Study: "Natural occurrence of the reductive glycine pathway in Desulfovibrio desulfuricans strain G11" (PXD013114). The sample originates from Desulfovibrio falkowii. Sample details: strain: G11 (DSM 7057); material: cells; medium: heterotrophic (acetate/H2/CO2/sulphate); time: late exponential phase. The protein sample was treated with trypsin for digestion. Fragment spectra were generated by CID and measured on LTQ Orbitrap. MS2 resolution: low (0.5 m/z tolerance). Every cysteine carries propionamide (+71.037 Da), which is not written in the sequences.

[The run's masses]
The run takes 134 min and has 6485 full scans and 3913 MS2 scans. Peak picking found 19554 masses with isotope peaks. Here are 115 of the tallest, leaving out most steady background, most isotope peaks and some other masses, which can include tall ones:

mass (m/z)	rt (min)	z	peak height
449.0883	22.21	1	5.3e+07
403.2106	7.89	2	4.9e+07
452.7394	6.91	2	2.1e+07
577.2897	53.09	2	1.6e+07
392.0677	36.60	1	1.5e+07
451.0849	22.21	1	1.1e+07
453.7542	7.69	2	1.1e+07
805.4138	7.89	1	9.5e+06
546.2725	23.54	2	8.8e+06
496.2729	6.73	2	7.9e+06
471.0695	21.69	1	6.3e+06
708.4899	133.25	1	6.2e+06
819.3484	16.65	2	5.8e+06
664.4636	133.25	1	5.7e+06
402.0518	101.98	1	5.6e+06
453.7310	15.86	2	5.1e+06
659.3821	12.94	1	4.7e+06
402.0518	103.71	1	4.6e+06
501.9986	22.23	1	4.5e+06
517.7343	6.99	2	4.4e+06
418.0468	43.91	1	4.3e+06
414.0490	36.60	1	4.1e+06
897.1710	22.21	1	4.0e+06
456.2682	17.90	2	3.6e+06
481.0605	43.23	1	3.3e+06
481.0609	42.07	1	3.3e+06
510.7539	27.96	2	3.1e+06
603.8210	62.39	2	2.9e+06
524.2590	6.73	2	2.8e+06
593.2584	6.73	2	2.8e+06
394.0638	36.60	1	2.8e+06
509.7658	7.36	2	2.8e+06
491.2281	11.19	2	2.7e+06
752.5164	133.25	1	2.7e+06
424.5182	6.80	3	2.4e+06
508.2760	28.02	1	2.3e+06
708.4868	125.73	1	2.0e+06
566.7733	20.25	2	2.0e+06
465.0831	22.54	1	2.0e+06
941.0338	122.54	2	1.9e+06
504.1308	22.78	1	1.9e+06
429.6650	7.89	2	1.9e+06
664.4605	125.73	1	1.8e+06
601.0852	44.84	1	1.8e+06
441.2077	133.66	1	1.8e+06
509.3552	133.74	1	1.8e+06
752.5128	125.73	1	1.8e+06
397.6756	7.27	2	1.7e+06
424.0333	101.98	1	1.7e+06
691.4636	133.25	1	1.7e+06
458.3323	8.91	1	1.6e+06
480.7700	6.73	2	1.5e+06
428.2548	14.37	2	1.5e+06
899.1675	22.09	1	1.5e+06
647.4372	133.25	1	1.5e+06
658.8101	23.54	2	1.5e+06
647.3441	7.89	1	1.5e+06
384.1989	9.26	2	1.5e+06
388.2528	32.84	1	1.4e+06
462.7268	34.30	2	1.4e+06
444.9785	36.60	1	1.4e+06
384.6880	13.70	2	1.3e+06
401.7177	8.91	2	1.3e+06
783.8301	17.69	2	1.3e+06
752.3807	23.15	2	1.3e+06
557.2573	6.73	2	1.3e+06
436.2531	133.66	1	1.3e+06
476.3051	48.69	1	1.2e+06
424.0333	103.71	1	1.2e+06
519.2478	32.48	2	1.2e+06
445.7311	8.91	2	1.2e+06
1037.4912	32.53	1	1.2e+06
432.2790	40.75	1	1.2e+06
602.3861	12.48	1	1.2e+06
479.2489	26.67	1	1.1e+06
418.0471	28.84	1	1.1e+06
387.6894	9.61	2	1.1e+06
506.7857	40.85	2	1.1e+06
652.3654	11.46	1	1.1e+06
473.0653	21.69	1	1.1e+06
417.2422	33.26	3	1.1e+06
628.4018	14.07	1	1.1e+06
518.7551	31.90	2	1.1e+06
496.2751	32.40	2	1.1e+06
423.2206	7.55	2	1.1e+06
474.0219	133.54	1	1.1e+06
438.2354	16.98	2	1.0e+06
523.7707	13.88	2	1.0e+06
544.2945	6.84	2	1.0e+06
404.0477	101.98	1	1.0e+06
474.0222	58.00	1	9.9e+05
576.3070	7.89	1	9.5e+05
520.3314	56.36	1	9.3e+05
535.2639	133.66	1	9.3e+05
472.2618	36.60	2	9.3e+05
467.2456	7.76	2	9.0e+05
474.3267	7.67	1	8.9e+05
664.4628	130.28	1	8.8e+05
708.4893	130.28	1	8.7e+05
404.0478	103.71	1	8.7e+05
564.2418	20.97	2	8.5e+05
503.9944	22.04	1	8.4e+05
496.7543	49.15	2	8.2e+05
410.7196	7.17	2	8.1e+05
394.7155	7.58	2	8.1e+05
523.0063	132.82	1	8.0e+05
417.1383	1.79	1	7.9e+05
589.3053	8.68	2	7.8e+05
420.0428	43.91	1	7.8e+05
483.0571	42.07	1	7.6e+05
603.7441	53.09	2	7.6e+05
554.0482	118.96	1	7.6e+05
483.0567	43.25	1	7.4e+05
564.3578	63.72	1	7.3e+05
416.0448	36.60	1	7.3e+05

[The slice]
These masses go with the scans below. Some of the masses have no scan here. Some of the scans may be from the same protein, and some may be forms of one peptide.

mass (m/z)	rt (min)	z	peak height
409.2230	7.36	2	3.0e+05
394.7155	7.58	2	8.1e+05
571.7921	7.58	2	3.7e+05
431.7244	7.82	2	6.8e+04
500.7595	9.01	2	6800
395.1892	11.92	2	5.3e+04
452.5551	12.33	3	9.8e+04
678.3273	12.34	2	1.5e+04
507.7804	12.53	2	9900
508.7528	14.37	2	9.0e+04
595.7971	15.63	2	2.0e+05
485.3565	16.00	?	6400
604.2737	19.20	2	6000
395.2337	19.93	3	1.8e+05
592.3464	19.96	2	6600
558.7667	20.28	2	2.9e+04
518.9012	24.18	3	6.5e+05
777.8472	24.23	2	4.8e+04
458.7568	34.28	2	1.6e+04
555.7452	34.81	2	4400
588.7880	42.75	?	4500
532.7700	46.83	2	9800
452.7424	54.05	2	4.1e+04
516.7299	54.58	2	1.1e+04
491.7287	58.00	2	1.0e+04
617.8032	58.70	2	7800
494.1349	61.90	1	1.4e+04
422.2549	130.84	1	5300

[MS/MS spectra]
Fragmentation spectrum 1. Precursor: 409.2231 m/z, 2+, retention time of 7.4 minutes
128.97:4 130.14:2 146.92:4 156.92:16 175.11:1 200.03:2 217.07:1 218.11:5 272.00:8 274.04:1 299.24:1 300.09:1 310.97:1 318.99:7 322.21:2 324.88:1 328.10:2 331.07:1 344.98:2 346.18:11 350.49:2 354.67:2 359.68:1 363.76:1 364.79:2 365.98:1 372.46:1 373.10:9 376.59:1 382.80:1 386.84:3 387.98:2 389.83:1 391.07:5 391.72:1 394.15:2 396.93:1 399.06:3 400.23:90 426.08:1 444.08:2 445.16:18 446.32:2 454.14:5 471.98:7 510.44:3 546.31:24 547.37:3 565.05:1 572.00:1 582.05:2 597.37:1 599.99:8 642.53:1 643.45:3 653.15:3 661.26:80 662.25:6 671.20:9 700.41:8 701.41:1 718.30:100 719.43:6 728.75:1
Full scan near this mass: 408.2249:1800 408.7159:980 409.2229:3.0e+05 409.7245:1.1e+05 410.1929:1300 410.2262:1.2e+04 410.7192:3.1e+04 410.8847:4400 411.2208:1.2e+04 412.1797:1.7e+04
Peptide call: VGDTVQAK
Match confidence: 99%
Close rivals: none close
Protein: Small ribosomal subunit protein bS1 (Defa_27700, A0ABQ0ECD6)
Peak assignments: y1 at 146.92, b2 at 156.92, y2 at 218.11, b3 at 272.00, y3 at 346.18, b4 at 373.10, precursor-18^2 at 400.23, y4 at 445.16, y4 M+1 at 446.32, b5-18 at 454.14, b5 at 471.98, y5 at 546.31, y5 M+1 at 547.37, b7-18 at 653.15, y6 at 661.26, y6 M+1 at 662.25, b7 at 671.20, y7-18 at 700.41, y7-18 M+1 at 701.41, y7 at 718.30, y7 M+1 at 719.43

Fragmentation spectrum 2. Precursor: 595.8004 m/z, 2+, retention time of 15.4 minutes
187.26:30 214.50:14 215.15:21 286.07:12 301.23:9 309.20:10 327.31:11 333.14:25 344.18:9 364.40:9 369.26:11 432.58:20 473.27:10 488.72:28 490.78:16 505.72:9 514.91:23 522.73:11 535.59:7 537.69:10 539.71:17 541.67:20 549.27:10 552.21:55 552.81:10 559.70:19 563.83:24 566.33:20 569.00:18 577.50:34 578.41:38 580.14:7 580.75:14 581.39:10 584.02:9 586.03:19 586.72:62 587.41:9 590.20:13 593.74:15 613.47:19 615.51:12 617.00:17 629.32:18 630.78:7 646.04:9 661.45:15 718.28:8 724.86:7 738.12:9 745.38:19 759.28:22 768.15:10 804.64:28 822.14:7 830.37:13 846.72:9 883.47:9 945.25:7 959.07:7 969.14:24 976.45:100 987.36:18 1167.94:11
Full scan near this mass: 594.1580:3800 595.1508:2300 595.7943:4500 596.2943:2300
Peptide call: TLEEGQTVEGK
Match confidence: 99%
Close rivals: none close
Protein: Small ribosomal subunit protein bS1 (Defa_27700, A0ABQ0ECD6)
Peak assignments: a2 at 187.26, b2 at 215.15, y3 at 333.14, b3 at 344.18, b4 at 473.27, y9^2 at 488.72, precursor-18^2 at 586.72, y6 at 661.45, y7 at 718.28, b7 at 759.28, y8-17 or a8 at 830.37, y9 at 976.45, b9 at 987.36

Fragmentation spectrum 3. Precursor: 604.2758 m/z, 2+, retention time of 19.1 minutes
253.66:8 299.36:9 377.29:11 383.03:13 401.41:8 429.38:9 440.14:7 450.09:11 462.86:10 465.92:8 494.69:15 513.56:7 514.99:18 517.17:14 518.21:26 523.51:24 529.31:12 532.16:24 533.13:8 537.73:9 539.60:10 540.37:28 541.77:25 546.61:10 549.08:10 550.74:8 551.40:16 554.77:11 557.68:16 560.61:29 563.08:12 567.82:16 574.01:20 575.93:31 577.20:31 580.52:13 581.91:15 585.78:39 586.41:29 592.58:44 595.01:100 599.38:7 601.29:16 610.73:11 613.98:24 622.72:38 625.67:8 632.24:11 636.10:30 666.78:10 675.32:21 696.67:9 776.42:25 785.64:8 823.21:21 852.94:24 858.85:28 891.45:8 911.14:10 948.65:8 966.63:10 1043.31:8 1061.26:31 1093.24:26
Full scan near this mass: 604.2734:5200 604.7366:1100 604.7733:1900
Peptide call: GDSGDTVNISDK
Match confidence: 99%
Close rivals: none close
Protein: FlxA-like protein (Defa_19040, A0ABQ0E9X6)
Peak assignments: y9-18^2 at 465.92, b6-18 at 514.99, y10^2 at 518.21, y11^2 or y5 at 575.93, precursor-18^2 at 595.01, b7 at 632.24, y6 at 675.32, y7 at 776.42, y8 at 891.45, b11-18 at 1043.31, b11 at 1061.26

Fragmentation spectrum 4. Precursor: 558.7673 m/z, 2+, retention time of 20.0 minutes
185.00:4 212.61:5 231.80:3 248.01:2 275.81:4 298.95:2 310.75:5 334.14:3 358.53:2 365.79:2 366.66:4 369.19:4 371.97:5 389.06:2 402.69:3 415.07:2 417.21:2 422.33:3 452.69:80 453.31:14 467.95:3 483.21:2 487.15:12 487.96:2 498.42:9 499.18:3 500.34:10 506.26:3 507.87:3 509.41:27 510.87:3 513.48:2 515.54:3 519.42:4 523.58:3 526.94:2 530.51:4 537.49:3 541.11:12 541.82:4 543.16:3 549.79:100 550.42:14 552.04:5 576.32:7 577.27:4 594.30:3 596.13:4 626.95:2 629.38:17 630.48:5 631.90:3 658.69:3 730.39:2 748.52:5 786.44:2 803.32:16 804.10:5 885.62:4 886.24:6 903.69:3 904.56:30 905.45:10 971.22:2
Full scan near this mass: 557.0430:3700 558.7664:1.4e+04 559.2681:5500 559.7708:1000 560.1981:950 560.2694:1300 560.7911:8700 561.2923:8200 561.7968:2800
Peptide call: VLTCMEHGR
Match confidence: 99%
Close rivals: none close
Protein: Adenylyl-sulfate reductase subunit beta (aprB, A0ABQ0E4E0)
Peak assignments: y7^2 at 452.69, y4 at 498.42, y8-18^2 at 500.34, y8^2 at 509.41, precursor-18^2 at 549.79, y5 at 629.38, y5 M+1 at 630.48, b6-18 at 730.39, b6 at 748.52, y6-17 at 786.44, y6 at 803.32, b7 at 885.62, y7 at 904.56, y7 M+1 at 905.45

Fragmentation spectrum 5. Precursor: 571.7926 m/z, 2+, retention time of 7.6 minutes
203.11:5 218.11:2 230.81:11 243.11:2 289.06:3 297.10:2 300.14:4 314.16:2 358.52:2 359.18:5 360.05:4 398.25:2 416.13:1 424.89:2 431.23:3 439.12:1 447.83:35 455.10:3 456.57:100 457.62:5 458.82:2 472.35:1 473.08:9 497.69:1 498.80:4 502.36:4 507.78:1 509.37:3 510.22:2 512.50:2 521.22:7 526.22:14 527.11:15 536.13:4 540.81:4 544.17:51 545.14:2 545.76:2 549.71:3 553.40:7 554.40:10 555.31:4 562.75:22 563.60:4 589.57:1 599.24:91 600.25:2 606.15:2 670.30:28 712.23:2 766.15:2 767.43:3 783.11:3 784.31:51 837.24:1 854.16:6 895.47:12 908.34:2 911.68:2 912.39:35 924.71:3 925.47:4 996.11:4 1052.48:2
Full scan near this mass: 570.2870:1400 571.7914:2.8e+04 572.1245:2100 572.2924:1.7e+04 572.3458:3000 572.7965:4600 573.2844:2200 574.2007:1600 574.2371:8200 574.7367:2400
Peptide call: TEQNAPAAAAAK
Match confidence: 99%
Close rivals: none close
Protein: FAD/NAD(P)-binding protein (Defa_00830, A0ABQ0E4P4)
Peak assignments: a2 at 203.11, y2 at 218.11, b2 at 230.81, y3 at 289.06, y7^2 at 300.14, b3 at 359.18, y5 at 431.23, b4-18 at 455.10, y10^2 at 456.57, b4 at 473.08, y11^2 at 521.22, b5-18 at 526.22, b5-17 at 527.11, b5 at 544.17, b5 M+1 at 545.14, precursor-18^2 at 562.75, y7 at 599.24, y7 M+1 at 600.25, y8 at 670.30, b7 at 712.23, b8 at 783.11, y9 at 784.31, b9 at 854.16, y10-17 at 895.47, b10-17 at 908.34, y10 at 912.39, b10 at 925.47

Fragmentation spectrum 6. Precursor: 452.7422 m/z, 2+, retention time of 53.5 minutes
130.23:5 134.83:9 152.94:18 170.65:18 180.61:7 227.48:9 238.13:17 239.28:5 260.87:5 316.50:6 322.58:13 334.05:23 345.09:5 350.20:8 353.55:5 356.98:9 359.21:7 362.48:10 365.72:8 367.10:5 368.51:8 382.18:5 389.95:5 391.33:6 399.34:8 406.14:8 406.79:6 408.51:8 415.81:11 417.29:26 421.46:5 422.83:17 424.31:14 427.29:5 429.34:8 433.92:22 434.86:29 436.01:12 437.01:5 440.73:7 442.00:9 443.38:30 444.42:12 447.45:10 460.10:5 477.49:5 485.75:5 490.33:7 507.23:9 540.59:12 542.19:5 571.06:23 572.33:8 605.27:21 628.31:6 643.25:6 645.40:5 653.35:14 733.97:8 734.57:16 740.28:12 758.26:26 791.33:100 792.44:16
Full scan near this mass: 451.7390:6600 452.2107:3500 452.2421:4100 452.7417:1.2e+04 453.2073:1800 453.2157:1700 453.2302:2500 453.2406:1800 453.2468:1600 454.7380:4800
Peptide call: LGEDMLVK
Match confidence: 99%
Close rivals: none close
Protein: Polyribonucleotide nucleotidyltransferase (pnp, A0ABQ0EBN0)
Peak assignments: b2-18 at 152.94, y3 at 359.21, y4 at 490.33, y5 at 605.27, y6 at 734.57, b7-18 at 740.28, b7 at 758.26, y7 at 791.33, y7 M+1 at 792.44

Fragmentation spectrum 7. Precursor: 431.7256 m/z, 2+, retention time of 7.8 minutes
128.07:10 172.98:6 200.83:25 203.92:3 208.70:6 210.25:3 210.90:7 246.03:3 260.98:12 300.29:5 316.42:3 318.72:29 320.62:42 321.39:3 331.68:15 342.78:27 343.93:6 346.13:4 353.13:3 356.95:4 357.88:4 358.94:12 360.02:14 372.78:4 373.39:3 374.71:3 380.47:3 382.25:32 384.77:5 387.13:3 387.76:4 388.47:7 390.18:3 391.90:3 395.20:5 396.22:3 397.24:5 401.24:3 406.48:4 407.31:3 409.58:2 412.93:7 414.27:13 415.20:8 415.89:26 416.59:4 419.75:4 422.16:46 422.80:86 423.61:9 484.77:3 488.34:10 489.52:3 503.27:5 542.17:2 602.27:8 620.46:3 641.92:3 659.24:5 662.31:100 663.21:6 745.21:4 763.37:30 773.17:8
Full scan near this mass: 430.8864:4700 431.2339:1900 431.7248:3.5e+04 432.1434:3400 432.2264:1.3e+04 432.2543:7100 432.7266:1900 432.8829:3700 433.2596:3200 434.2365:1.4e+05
Peptide call: VTCQVGGK
Match confidence: 95%
Close rivals: none close
Protein: Polyribonucleotide nucleotidyltransferase (pnp, A0ABQ0EBN0)
Peak assignments: b2 at 200.83, y3 at 260.98, y6^2 at 331.68, y4 at 360.02, y7^2 at 382.25, precursor-18^2 at 422.80, y5 at 488.34, y5 M+1 at 489.52, b4 at 503.27, b5 at 602.27, b6 at 659.24, y6 at 662.31, y6 M+1 at 663.21, y7 at 763.37

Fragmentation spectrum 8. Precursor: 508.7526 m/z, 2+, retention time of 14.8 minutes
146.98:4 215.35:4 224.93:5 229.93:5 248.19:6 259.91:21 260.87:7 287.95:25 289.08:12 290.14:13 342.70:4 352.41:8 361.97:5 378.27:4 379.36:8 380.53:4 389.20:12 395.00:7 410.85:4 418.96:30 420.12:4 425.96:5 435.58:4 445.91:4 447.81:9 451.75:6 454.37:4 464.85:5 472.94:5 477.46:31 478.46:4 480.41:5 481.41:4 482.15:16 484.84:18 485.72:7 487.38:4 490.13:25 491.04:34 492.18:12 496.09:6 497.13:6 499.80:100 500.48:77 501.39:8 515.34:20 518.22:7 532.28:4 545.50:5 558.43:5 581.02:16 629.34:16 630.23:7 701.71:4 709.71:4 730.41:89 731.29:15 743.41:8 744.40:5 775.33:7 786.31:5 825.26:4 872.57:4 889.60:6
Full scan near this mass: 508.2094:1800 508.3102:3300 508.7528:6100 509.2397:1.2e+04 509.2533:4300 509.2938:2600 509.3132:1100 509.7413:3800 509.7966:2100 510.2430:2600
Peptide call: QIQEVEDR
Match confidence: 95%
Close rivals: none close
Protein: Small ribosomal subunit protein bS1 (Defa_27700, A0ABQ0ECD6)
Peak assignments: y4^2 at 259.91, y2 at 290.14, y3 at 418.96, y3 M+1 at 420.12, b4-17 at 482.15, precursor-18^2 at 499.80, y4 at 518.22, y5-18 at 629.34, y6 at 775.33, b7-17 at 825.26

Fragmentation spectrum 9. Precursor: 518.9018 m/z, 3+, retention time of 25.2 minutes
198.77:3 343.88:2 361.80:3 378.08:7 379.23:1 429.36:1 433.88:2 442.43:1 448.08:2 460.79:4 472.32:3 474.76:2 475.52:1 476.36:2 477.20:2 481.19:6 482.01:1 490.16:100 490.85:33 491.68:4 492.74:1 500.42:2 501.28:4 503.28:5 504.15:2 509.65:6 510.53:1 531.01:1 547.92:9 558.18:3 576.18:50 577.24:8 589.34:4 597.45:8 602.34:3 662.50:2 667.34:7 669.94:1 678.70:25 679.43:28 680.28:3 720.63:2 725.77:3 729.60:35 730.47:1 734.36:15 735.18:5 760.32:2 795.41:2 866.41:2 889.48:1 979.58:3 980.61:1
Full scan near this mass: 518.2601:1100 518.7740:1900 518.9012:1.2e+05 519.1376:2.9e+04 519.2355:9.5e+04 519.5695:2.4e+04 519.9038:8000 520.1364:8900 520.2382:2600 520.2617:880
Peptide call: PTYVDPSKCDGCK
Match confidence: 99%
Close rivals: none close
Protein: Adenylyl-sulfate reductase subunit beta (aprB, A0ABQ0E4E0)
Peak assignments: y3 at 378.08, y3 M+1 at 379.23, y8^2 at 490.16, y9^2 at 547.92, b5-18 at 558.18, b5 at 576.18, b5 M+1 at 577.24, b10^2 at 589.34, y10^2 at 597.45, y5 at 667.34, y11^2 at 678.70, y12^2 at 729.60, b7 at 760.32

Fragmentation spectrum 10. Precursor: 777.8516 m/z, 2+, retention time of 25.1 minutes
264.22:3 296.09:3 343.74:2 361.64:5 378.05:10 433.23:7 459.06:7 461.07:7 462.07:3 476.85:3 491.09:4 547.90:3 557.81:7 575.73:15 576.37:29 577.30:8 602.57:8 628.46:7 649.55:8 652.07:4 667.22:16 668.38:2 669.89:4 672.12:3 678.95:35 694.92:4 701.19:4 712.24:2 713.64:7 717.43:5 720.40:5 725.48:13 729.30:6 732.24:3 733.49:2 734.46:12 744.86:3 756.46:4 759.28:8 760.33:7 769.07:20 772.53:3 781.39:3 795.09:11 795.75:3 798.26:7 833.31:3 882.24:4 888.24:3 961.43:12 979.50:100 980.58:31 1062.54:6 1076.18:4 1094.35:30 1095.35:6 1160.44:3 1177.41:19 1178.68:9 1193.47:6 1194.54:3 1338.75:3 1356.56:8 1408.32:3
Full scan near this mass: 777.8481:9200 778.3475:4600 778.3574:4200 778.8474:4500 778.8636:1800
Same neutral mass as scan 9, at another charge and at about the same time. Shared peaks include scan 9's b5, y3, y5, y9^2, y11^2 and y12^2.
Peptide call: PTYVDPSKCDGCK
Match confidence: 99%
Close rivals: none close
Protein: Adenylyl-sulfate reductase subunit beta (aprB, A0ABQ0E4E0)
Peak assignments: y3 at 378.05, a4 at 433.23, b4 at 461.07, b4 M+1 at 462.07, y9^2 at 547.90, b5 at 576.37, b5 M+1 at 577.30, y5 at 667.22, y5 M+1 at 668.38, y11^2 at 678.95, y12^2 at 729.30, precursor-18^2 at 769.07, y6 at 795.09, y7 at 882.24, b8 at 888.24, y8-18 at 961.43, y8 at 979.50, y8 M+1 at 980.58, b9 at 1062.54, y9 at 1094.35, y9 M+1 at 1095.35, b10-17 at 1160.44, b10 at 1177.41, y10 at 1193.47, y10 M+1 at 1194.54, y11 at 1356.56

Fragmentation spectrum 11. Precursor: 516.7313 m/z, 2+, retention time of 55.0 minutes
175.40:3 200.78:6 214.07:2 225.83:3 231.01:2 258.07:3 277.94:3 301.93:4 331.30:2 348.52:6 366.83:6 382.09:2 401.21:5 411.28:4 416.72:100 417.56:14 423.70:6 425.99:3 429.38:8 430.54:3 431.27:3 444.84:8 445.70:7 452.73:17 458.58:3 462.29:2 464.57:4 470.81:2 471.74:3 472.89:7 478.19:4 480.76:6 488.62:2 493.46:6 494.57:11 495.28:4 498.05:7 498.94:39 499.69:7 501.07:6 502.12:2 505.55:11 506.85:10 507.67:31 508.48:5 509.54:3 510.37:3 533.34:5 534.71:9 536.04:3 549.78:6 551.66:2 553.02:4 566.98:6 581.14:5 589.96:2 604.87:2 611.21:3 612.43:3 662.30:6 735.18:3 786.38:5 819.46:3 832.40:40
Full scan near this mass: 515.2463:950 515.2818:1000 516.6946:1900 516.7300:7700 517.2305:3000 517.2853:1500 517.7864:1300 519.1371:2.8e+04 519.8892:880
Peptide call: AEPQDMWR
Match confidence: 35%
Close rivals: none close
Protein: Rubredoxin (Defa_09510, A0ABQ0E6T3), if the peptide is right
Peak assignments: y6^2 at 416.72, precursor-18^2 at 507.67, y6 at 832.40

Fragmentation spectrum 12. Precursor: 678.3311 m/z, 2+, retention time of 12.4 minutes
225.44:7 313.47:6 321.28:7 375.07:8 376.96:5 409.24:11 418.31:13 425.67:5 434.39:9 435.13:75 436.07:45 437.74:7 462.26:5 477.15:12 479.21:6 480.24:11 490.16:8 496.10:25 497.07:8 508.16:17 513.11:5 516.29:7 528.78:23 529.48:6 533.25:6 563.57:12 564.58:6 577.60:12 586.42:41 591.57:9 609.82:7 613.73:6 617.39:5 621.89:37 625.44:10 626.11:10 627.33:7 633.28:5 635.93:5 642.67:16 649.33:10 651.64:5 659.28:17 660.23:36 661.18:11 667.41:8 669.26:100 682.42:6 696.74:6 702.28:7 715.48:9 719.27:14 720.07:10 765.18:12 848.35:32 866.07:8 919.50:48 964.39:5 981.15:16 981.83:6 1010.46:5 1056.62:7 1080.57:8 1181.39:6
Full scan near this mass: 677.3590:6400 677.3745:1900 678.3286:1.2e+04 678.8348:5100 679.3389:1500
Peptide call: IADHAEQTDVTR
Match confidence: 99%
Close rivals: none close
Protein: ATP synthase epsilon chain (atpC, A0ABQ0ED09)
Peak assignments: y3 at 375.07, a4 at 409.24, a5 at 480.24, y4 or b5-18 at 490.16, b5 at 508.16, y9^2 at 528.78, y10^2 at 586.42, y11^2 at 621.89, precursor-18^2 at 669.26, y6-17 at 702.28, y6 at 719.27, b7 at 765.18, y7 at 848.35, y8 at 919.50, b9-17 at 964.39, b9 at 981.15, y9 at 1056.62, b10 at 1080.57, b11 at 1181.39

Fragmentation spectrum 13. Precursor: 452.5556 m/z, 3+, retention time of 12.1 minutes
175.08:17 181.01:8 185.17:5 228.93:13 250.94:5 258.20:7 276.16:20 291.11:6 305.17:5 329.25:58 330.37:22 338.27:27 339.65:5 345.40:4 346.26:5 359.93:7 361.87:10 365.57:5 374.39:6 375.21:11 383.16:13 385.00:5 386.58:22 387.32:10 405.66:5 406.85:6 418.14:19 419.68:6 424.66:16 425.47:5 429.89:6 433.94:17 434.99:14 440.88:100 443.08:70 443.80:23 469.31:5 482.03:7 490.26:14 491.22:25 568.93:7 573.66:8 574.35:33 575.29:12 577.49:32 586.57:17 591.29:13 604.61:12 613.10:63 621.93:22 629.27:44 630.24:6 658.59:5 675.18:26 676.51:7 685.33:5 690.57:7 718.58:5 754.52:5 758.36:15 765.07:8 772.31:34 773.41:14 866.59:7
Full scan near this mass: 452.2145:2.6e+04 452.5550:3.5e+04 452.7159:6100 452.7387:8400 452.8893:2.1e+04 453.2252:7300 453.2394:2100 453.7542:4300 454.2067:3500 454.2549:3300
Same neutral mass as scan 12, at another charge and at about the same time. Recurring here: that scan's y3, y10^2 and y11^2.
Peptide call: IADHAEQTDVTR
Match confidence: 99%
Close rivals: none close
Protein: ATP synthase epsilon chain (atpC, A0ABQ0ED09)
Peak assignments: y1 at 175.08, b2 at 185.17, y2-18 at 258.20, y2 at 276.16, y3 at 375.21, b7^2 at 383.16, y7^2 or b8-18^2 at 424.66, b8^2 at 433.94, y4 at 490.26, b9^2 at 491.22, y10-18^2 at 577.49, y10^2 at 586.57, y5 or b11^2 at 591.29, y11^2 at 621.93, b8 at 866.59

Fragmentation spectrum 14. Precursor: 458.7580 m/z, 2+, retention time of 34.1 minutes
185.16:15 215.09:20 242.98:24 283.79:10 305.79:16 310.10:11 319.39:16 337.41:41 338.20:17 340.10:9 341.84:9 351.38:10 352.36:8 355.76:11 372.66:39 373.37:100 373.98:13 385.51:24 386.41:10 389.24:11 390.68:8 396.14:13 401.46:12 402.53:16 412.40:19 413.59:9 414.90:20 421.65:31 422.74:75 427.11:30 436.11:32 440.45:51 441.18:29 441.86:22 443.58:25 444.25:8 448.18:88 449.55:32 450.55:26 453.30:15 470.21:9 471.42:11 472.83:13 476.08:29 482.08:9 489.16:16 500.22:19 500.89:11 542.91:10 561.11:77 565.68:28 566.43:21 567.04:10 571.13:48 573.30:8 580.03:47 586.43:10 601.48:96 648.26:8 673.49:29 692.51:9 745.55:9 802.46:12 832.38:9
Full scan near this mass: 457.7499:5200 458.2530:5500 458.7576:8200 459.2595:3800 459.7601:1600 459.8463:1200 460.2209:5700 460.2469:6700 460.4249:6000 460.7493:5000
Peptide call: EIIIESGR
Match confidence: 45%
Close rivals: none close
Protein: Polyribonucleotide nucleotidyltransferase (pnp, A0ABQ0EBN0), if the peptide is right
Peak assignments: a2 or y2-17 at 215.09, b2 at 242.98, y4 at 448.18, precursor-18^2 at 449.55, y5 at 561.11

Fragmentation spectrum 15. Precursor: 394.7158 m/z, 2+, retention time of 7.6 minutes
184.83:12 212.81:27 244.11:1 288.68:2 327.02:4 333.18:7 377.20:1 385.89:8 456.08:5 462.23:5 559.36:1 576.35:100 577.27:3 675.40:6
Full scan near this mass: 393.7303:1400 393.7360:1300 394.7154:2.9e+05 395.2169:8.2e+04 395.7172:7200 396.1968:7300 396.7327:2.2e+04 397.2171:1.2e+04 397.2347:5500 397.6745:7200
Peptide call: IVNEGTR
Match confidence: 98%
Close rivals: none close
Protein: Polyribonucleotide nucleotidyltransferase (pnp, A0ABQ0EBN0)
Peak assignments: b2 at 212.81, b3 at 327.02, y3 at 333.18, precursor-18^2 at 385.89, b4 at 456.08, y4 at 462.23, y5 at 576.35, y5 M+1 at 577.27, y6 at 675.40

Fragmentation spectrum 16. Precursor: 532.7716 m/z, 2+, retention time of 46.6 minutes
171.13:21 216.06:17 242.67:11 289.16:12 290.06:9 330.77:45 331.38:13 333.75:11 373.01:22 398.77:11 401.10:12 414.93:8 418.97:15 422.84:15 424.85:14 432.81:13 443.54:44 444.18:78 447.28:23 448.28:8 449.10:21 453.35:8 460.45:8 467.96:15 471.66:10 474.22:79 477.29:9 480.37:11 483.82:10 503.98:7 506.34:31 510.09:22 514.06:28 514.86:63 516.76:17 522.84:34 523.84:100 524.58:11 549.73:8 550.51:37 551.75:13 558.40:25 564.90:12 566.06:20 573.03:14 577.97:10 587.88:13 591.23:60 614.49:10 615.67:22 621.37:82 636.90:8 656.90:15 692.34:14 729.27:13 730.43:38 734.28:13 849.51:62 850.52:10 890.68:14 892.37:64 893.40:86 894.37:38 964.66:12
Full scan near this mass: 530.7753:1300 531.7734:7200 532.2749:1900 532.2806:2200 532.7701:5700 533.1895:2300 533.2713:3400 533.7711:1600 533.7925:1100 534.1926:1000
Peptide call: SQDIFTPTR
Match confidence: 99%
Close rivals: none close
Protein: Polyribonucleotide nucleotidyltransferase (pnp, A0ABQ0EBN0)
Peak assignments: b2 at 216.06, y3 at 373.01, b4 at 444.18, y4 at 474.22, precursor-18^2 at 523.84, b5 at 591.23, y5 at 621.37, b6 at 692.34, y6 at 734.28, y7 at 849.51, y7 M+1 at 850.52

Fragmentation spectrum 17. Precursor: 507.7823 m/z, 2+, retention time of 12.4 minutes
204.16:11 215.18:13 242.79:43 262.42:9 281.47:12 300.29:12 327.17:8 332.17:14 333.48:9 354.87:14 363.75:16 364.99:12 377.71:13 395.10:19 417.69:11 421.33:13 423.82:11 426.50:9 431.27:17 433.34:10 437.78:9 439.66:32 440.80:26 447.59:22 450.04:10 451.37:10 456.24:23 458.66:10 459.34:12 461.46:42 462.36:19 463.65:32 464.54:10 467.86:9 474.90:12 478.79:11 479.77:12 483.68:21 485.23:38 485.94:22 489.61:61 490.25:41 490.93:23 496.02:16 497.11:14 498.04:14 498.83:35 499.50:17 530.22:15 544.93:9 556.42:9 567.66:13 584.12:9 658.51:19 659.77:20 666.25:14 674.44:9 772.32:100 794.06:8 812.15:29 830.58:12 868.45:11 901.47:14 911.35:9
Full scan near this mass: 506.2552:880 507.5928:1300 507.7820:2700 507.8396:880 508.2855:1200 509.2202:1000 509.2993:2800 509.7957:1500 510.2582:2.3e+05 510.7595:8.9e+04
Peptide call: LENGAVVQGK
Match confidence: 99%
Close rivals: none close
Protein: 30S ribosomal protein S1 (Defa_11800, A0ABQ0E7P6)
Peak assignments: y2 at 204.16, a2 at 215.18, b2 at 242.79, y3 at 332.17, y4 at 431.27, y9^2 at 451.37, b5 at 485.23, precursor-18^2 at 498.83, y5 at 530.22, b6 at 584.12, y7 at 658.51, b7-17 at 666.25, y8 at 772.32, b9 at 868.45, y9 at 901.47

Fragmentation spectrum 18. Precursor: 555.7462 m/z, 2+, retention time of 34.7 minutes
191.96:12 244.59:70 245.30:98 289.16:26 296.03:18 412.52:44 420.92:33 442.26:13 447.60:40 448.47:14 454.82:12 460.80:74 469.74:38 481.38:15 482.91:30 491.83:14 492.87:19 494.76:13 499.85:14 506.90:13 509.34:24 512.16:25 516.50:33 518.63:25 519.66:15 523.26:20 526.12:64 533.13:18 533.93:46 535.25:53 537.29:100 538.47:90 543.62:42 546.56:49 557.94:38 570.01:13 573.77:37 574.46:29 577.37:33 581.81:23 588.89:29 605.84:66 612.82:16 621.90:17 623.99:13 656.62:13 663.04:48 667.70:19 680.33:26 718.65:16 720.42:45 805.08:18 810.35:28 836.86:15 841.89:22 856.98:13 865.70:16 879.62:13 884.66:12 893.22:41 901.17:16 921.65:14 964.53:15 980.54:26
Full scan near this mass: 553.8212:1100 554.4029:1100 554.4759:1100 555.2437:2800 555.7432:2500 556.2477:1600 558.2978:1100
Peptide call: GDQFQDMAAK
Match confidence: 99%
Close rivals: none close
Protein: Elongation factor Ts (tsf, A0ABQ0EB30)
Peak assignments: y3 at 289.16, y8^2 at 469.74, y5 at 535.25, precursor-18^2 at 546.56, y6 at 663.04, y7 at 810.35, b8 at 893.22

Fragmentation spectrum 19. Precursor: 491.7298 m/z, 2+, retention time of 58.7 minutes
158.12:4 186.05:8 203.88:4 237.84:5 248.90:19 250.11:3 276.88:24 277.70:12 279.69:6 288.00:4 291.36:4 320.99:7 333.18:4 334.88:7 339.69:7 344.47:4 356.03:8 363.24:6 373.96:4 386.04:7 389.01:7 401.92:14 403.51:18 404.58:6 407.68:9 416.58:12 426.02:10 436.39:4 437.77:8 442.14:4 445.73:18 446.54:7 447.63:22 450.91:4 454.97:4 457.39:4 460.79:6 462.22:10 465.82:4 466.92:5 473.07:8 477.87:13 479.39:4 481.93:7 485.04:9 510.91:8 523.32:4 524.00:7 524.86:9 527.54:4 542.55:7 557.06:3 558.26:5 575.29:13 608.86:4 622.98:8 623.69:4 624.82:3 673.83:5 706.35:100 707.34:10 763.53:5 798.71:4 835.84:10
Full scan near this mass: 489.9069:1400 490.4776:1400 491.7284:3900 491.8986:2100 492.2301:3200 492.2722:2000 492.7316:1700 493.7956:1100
Peptide call: FEMLEADK
Match confidence: 95%
Close rivals: none close
Protein: Adenylyl-sulfate reductase subunit beta (aprB, A0ABQ0E4E0)
Peak assignments: b2 at 276.88, y3 at 333.18, y4 at 462.22, y5-17 at 558.26, y5 at 575.29, y6 at 706.35, y6 M+1 at 707.34

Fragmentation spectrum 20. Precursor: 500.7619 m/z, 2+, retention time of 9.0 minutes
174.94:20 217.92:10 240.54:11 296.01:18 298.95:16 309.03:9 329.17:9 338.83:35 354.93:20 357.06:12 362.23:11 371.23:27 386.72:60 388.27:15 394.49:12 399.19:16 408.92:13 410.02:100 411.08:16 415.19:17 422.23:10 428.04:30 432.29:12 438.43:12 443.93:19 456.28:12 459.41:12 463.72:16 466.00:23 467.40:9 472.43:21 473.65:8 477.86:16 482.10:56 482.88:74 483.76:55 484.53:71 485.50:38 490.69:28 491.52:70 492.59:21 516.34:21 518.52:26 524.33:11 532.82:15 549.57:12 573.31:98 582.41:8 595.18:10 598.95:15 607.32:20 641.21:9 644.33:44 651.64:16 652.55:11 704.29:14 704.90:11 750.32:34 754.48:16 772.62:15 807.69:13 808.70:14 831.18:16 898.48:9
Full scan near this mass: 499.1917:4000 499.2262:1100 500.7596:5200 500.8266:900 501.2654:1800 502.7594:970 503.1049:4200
Peptide call: EVQAGGANVR
Match confidence: 99%
Close rivals: none close
Protein: Threonine--tRNA ligase (thrS, A0ABQ0EAG8)
Peak assignments: y1 at 174.94, a3 at 329.17, b3 at 357.06, y3-17 at 371.23, y8^2 at 386.72, y3 at 388.27, b4 at 428.04, y4 at 459.41, precursor-18^2 at 491.52, y5 at 516.34, b6-18 at 524.33, y6 at 573.31, b7-18 at 595.18, y7 at 644.33

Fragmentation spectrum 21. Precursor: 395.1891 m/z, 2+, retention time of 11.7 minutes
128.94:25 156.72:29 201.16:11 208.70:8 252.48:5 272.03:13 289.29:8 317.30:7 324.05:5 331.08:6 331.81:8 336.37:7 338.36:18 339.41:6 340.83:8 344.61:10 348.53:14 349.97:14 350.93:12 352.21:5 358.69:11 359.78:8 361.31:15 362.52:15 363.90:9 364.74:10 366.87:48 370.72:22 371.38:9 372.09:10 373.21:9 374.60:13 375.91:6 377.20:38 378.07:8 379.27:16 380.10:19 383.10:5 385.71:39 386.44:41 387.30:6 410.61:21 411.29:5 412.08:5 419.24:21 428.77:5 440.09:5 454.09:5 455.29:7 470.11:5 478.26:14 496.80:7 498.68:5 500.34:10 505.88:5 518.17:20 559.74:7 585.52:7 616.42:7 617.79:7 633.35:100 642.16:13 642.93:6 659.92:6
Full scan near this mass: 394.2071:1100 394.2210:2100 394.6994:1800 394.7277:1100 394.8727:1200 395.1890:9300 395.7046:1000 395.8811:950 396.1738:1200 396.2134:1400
Peptide call: GVDVEDR
Match confidence: 95%
Close rivals: none close
Protein: Outer-membrane lipoprotein carrier protein (lolA, A0ABQ0E7J7)
Peak assignments: a2 at 128.94, b3 at 272.03, y6^2 at 366.87, precursor-18^2 at 386.44, y3 at 419.24, y4 at 518.17, y5 at 633.35

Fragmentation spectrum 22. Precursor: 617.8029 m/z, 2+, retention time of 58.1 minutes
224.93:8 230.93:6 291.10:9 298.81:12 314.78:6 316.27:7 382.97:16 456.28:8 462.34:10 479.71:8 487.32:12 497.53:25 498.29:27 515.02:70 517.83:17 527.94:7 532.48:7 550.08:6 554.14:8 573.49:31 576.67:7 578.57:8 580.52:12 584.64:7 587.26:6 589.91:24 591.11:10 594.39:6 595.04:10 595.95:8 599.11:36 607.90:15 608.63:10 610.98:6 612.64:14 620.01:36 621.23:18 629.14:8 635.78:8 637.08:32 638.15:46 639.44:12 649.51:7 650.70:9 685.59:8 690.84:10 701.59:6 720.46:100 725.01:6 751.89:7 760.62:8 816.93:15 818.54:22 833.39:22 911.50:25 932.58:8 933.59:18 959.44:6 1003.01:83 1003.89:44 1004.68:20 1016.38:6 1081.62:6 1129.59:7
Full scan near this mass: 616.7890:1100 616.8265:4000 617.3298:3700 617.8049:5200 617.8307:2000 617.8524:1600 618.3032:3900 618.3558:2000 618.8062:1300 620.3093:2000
Peptide call: SEGQIPTAEFR
Match confidence: 85%
Close rivals: none close
Protein: Small ribosomal subunit protein bS1 (Defa_27700, A0ABQ0ECD6)
Peak assignments: b5-17 at 498.29, b5 at 515.02, b6-18 at 594.39, precursor-18^2 at 608.63, y6 at 720.46, y7 at 833.39, y10-18 at 1129.59

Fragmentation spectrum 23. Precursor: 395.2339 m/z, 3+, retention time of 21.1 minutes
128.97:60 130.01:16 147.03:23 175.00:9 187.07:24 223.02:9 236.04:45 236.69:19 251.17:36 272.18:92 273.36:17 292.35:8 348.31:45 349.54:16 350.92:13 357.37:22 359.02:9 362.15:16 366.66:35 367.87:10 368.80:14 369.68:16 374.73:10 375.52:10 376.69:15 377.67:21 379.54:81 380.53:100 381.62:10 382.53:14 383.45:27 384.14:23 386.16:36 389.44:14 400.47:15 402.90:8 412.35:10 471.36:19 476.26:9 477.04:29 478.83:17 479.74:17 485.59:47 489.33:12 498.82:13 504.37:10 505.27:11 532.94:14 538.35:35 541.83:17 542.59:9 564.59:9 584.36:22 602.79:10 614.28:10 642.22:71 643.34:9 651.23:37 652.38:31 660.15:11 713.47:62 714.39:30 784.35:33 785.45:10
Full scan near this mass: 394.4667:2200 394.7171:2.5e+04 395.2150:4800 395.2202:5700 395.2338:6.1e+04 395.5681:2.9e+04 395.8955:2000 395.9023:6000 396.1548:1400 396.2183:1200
Peptide call: TLRVNEAKPR
Match confidence: 99%
Close rivals: none close
Protein: RNA-binding protein (Defa_01700, A0ABQ0E4P3)
Peak assignments: y1 at 175.00, y2 at 272.18, b6-18^2 at 348.31, b6^2 at 357.37, precursor-18^3 at 389.44, y4 at 471.36, y8^2 at 485.59, b9^2 at 505.27, y9^2 at 541.83, b5 at 584.36, b6 at 713.47, b7 at 784.35, b7 M+1 at 785.45

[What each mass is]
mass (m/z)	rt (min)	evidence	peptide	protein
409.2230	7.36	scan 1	VGDTVQAK	Small ribosomal subunit protein bS1 (A0ABQ0ECD6)
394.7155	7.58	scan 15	IVNEGTR	pnp
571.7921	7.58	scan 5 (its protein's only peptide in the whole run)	TEQNAPAAAAAK	FAD/NAD(P)-binding protein (A0ABQ0E4P4) (rests on one peptide)
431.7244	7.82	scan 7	VTCQVGGK	pnp
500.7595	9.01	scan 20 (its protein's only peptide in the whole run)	EVQAGGANVR	thrS (rests on one peptide)
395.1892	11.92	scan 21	GVDVEDR	lolA
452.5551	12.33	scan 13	IADHAEQTDVTR	atpC
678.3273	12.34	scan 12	IADHAEQTDVTR	atpC
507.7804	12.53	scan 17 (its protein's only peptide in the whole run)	LENGAVVQGK	30S ribosomal protein S1 (A0ABQ0E7P6) (rests on one peptide)
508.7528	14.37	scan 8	QIQEVEDR	Small ribosomal subunit protein bS1 (A0ABQ0ECD6)
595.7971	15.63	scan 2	TLEEGQTVEGK	Small ribosomal subunit protein bS1 (A0ABQ0ECD6)
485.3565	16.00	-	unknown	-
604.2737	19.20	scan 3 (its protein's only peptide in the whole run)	GDSGDTVNISDK	FlxA-like protein (A0ABQ0E9X6) (rests on one peptide)
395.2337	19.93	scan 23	TLRVNEAKPR	RNA-binding protein (A0ABQ0E4P3)
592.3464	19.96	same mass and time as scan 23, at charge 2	TLRVNEAKPR	RNA-binding protein (A0ABQ0E4P3)
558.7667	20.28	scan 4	VLTCMEHGR	aprB
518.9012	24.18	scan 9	PTYVDPSKCDGCK	aprB
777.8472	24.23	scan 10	PTYVDPSKCDGCK	aprB
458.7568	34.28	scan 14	EIIIESGR (only a guess)	pnp, if the peptide is right
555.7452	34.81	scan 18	GDQFQDMAAK	tsf
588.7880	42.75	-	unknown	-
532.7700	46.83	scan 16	SQDIFTPTR	pnp
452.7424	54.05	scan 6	LGEDMLVK	pnp
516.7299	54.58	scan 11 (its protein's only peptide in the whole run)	AEPQDMWR (only a guess)	Rubredoxin (A0ABQ0E6T3), if the peptide is right (rests on one peptide)
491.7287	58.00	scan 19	FEMLEADK	aprB
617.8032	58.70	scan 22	SEGQIPTAEFR	Small ribosomal subunit protein bS1 (A0ABQ0ECD6)
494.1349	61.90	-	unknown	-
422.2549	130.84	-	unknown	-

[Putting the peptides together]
- Scans 1, 2, 8 and 22: 4 peptides of Small ribosomal subunit protein bS1 (Defa_27700, A0ABQ0ECD6). These scans cover residues 55-65, 199-209, 422-429 and 532-539 of its 570 residues.
- Scans 4, 9, 10 and 19: 3 peptides of Adenylyl-sulfate reductase subunit beta (aprB, A0ABQ0E4E0). These scans cover residues 2-14 and 146-162 of its 162 residues.
- Scans 6, 7, 15 and 16: 4 peptides of Polyribonucleotide nucleotidyltransferase (pnp, A0ABQ0EBN0). These scans cover residues 2-18, 318-324 and 676-683 of its 743 residues. Scan 14 may belong here too.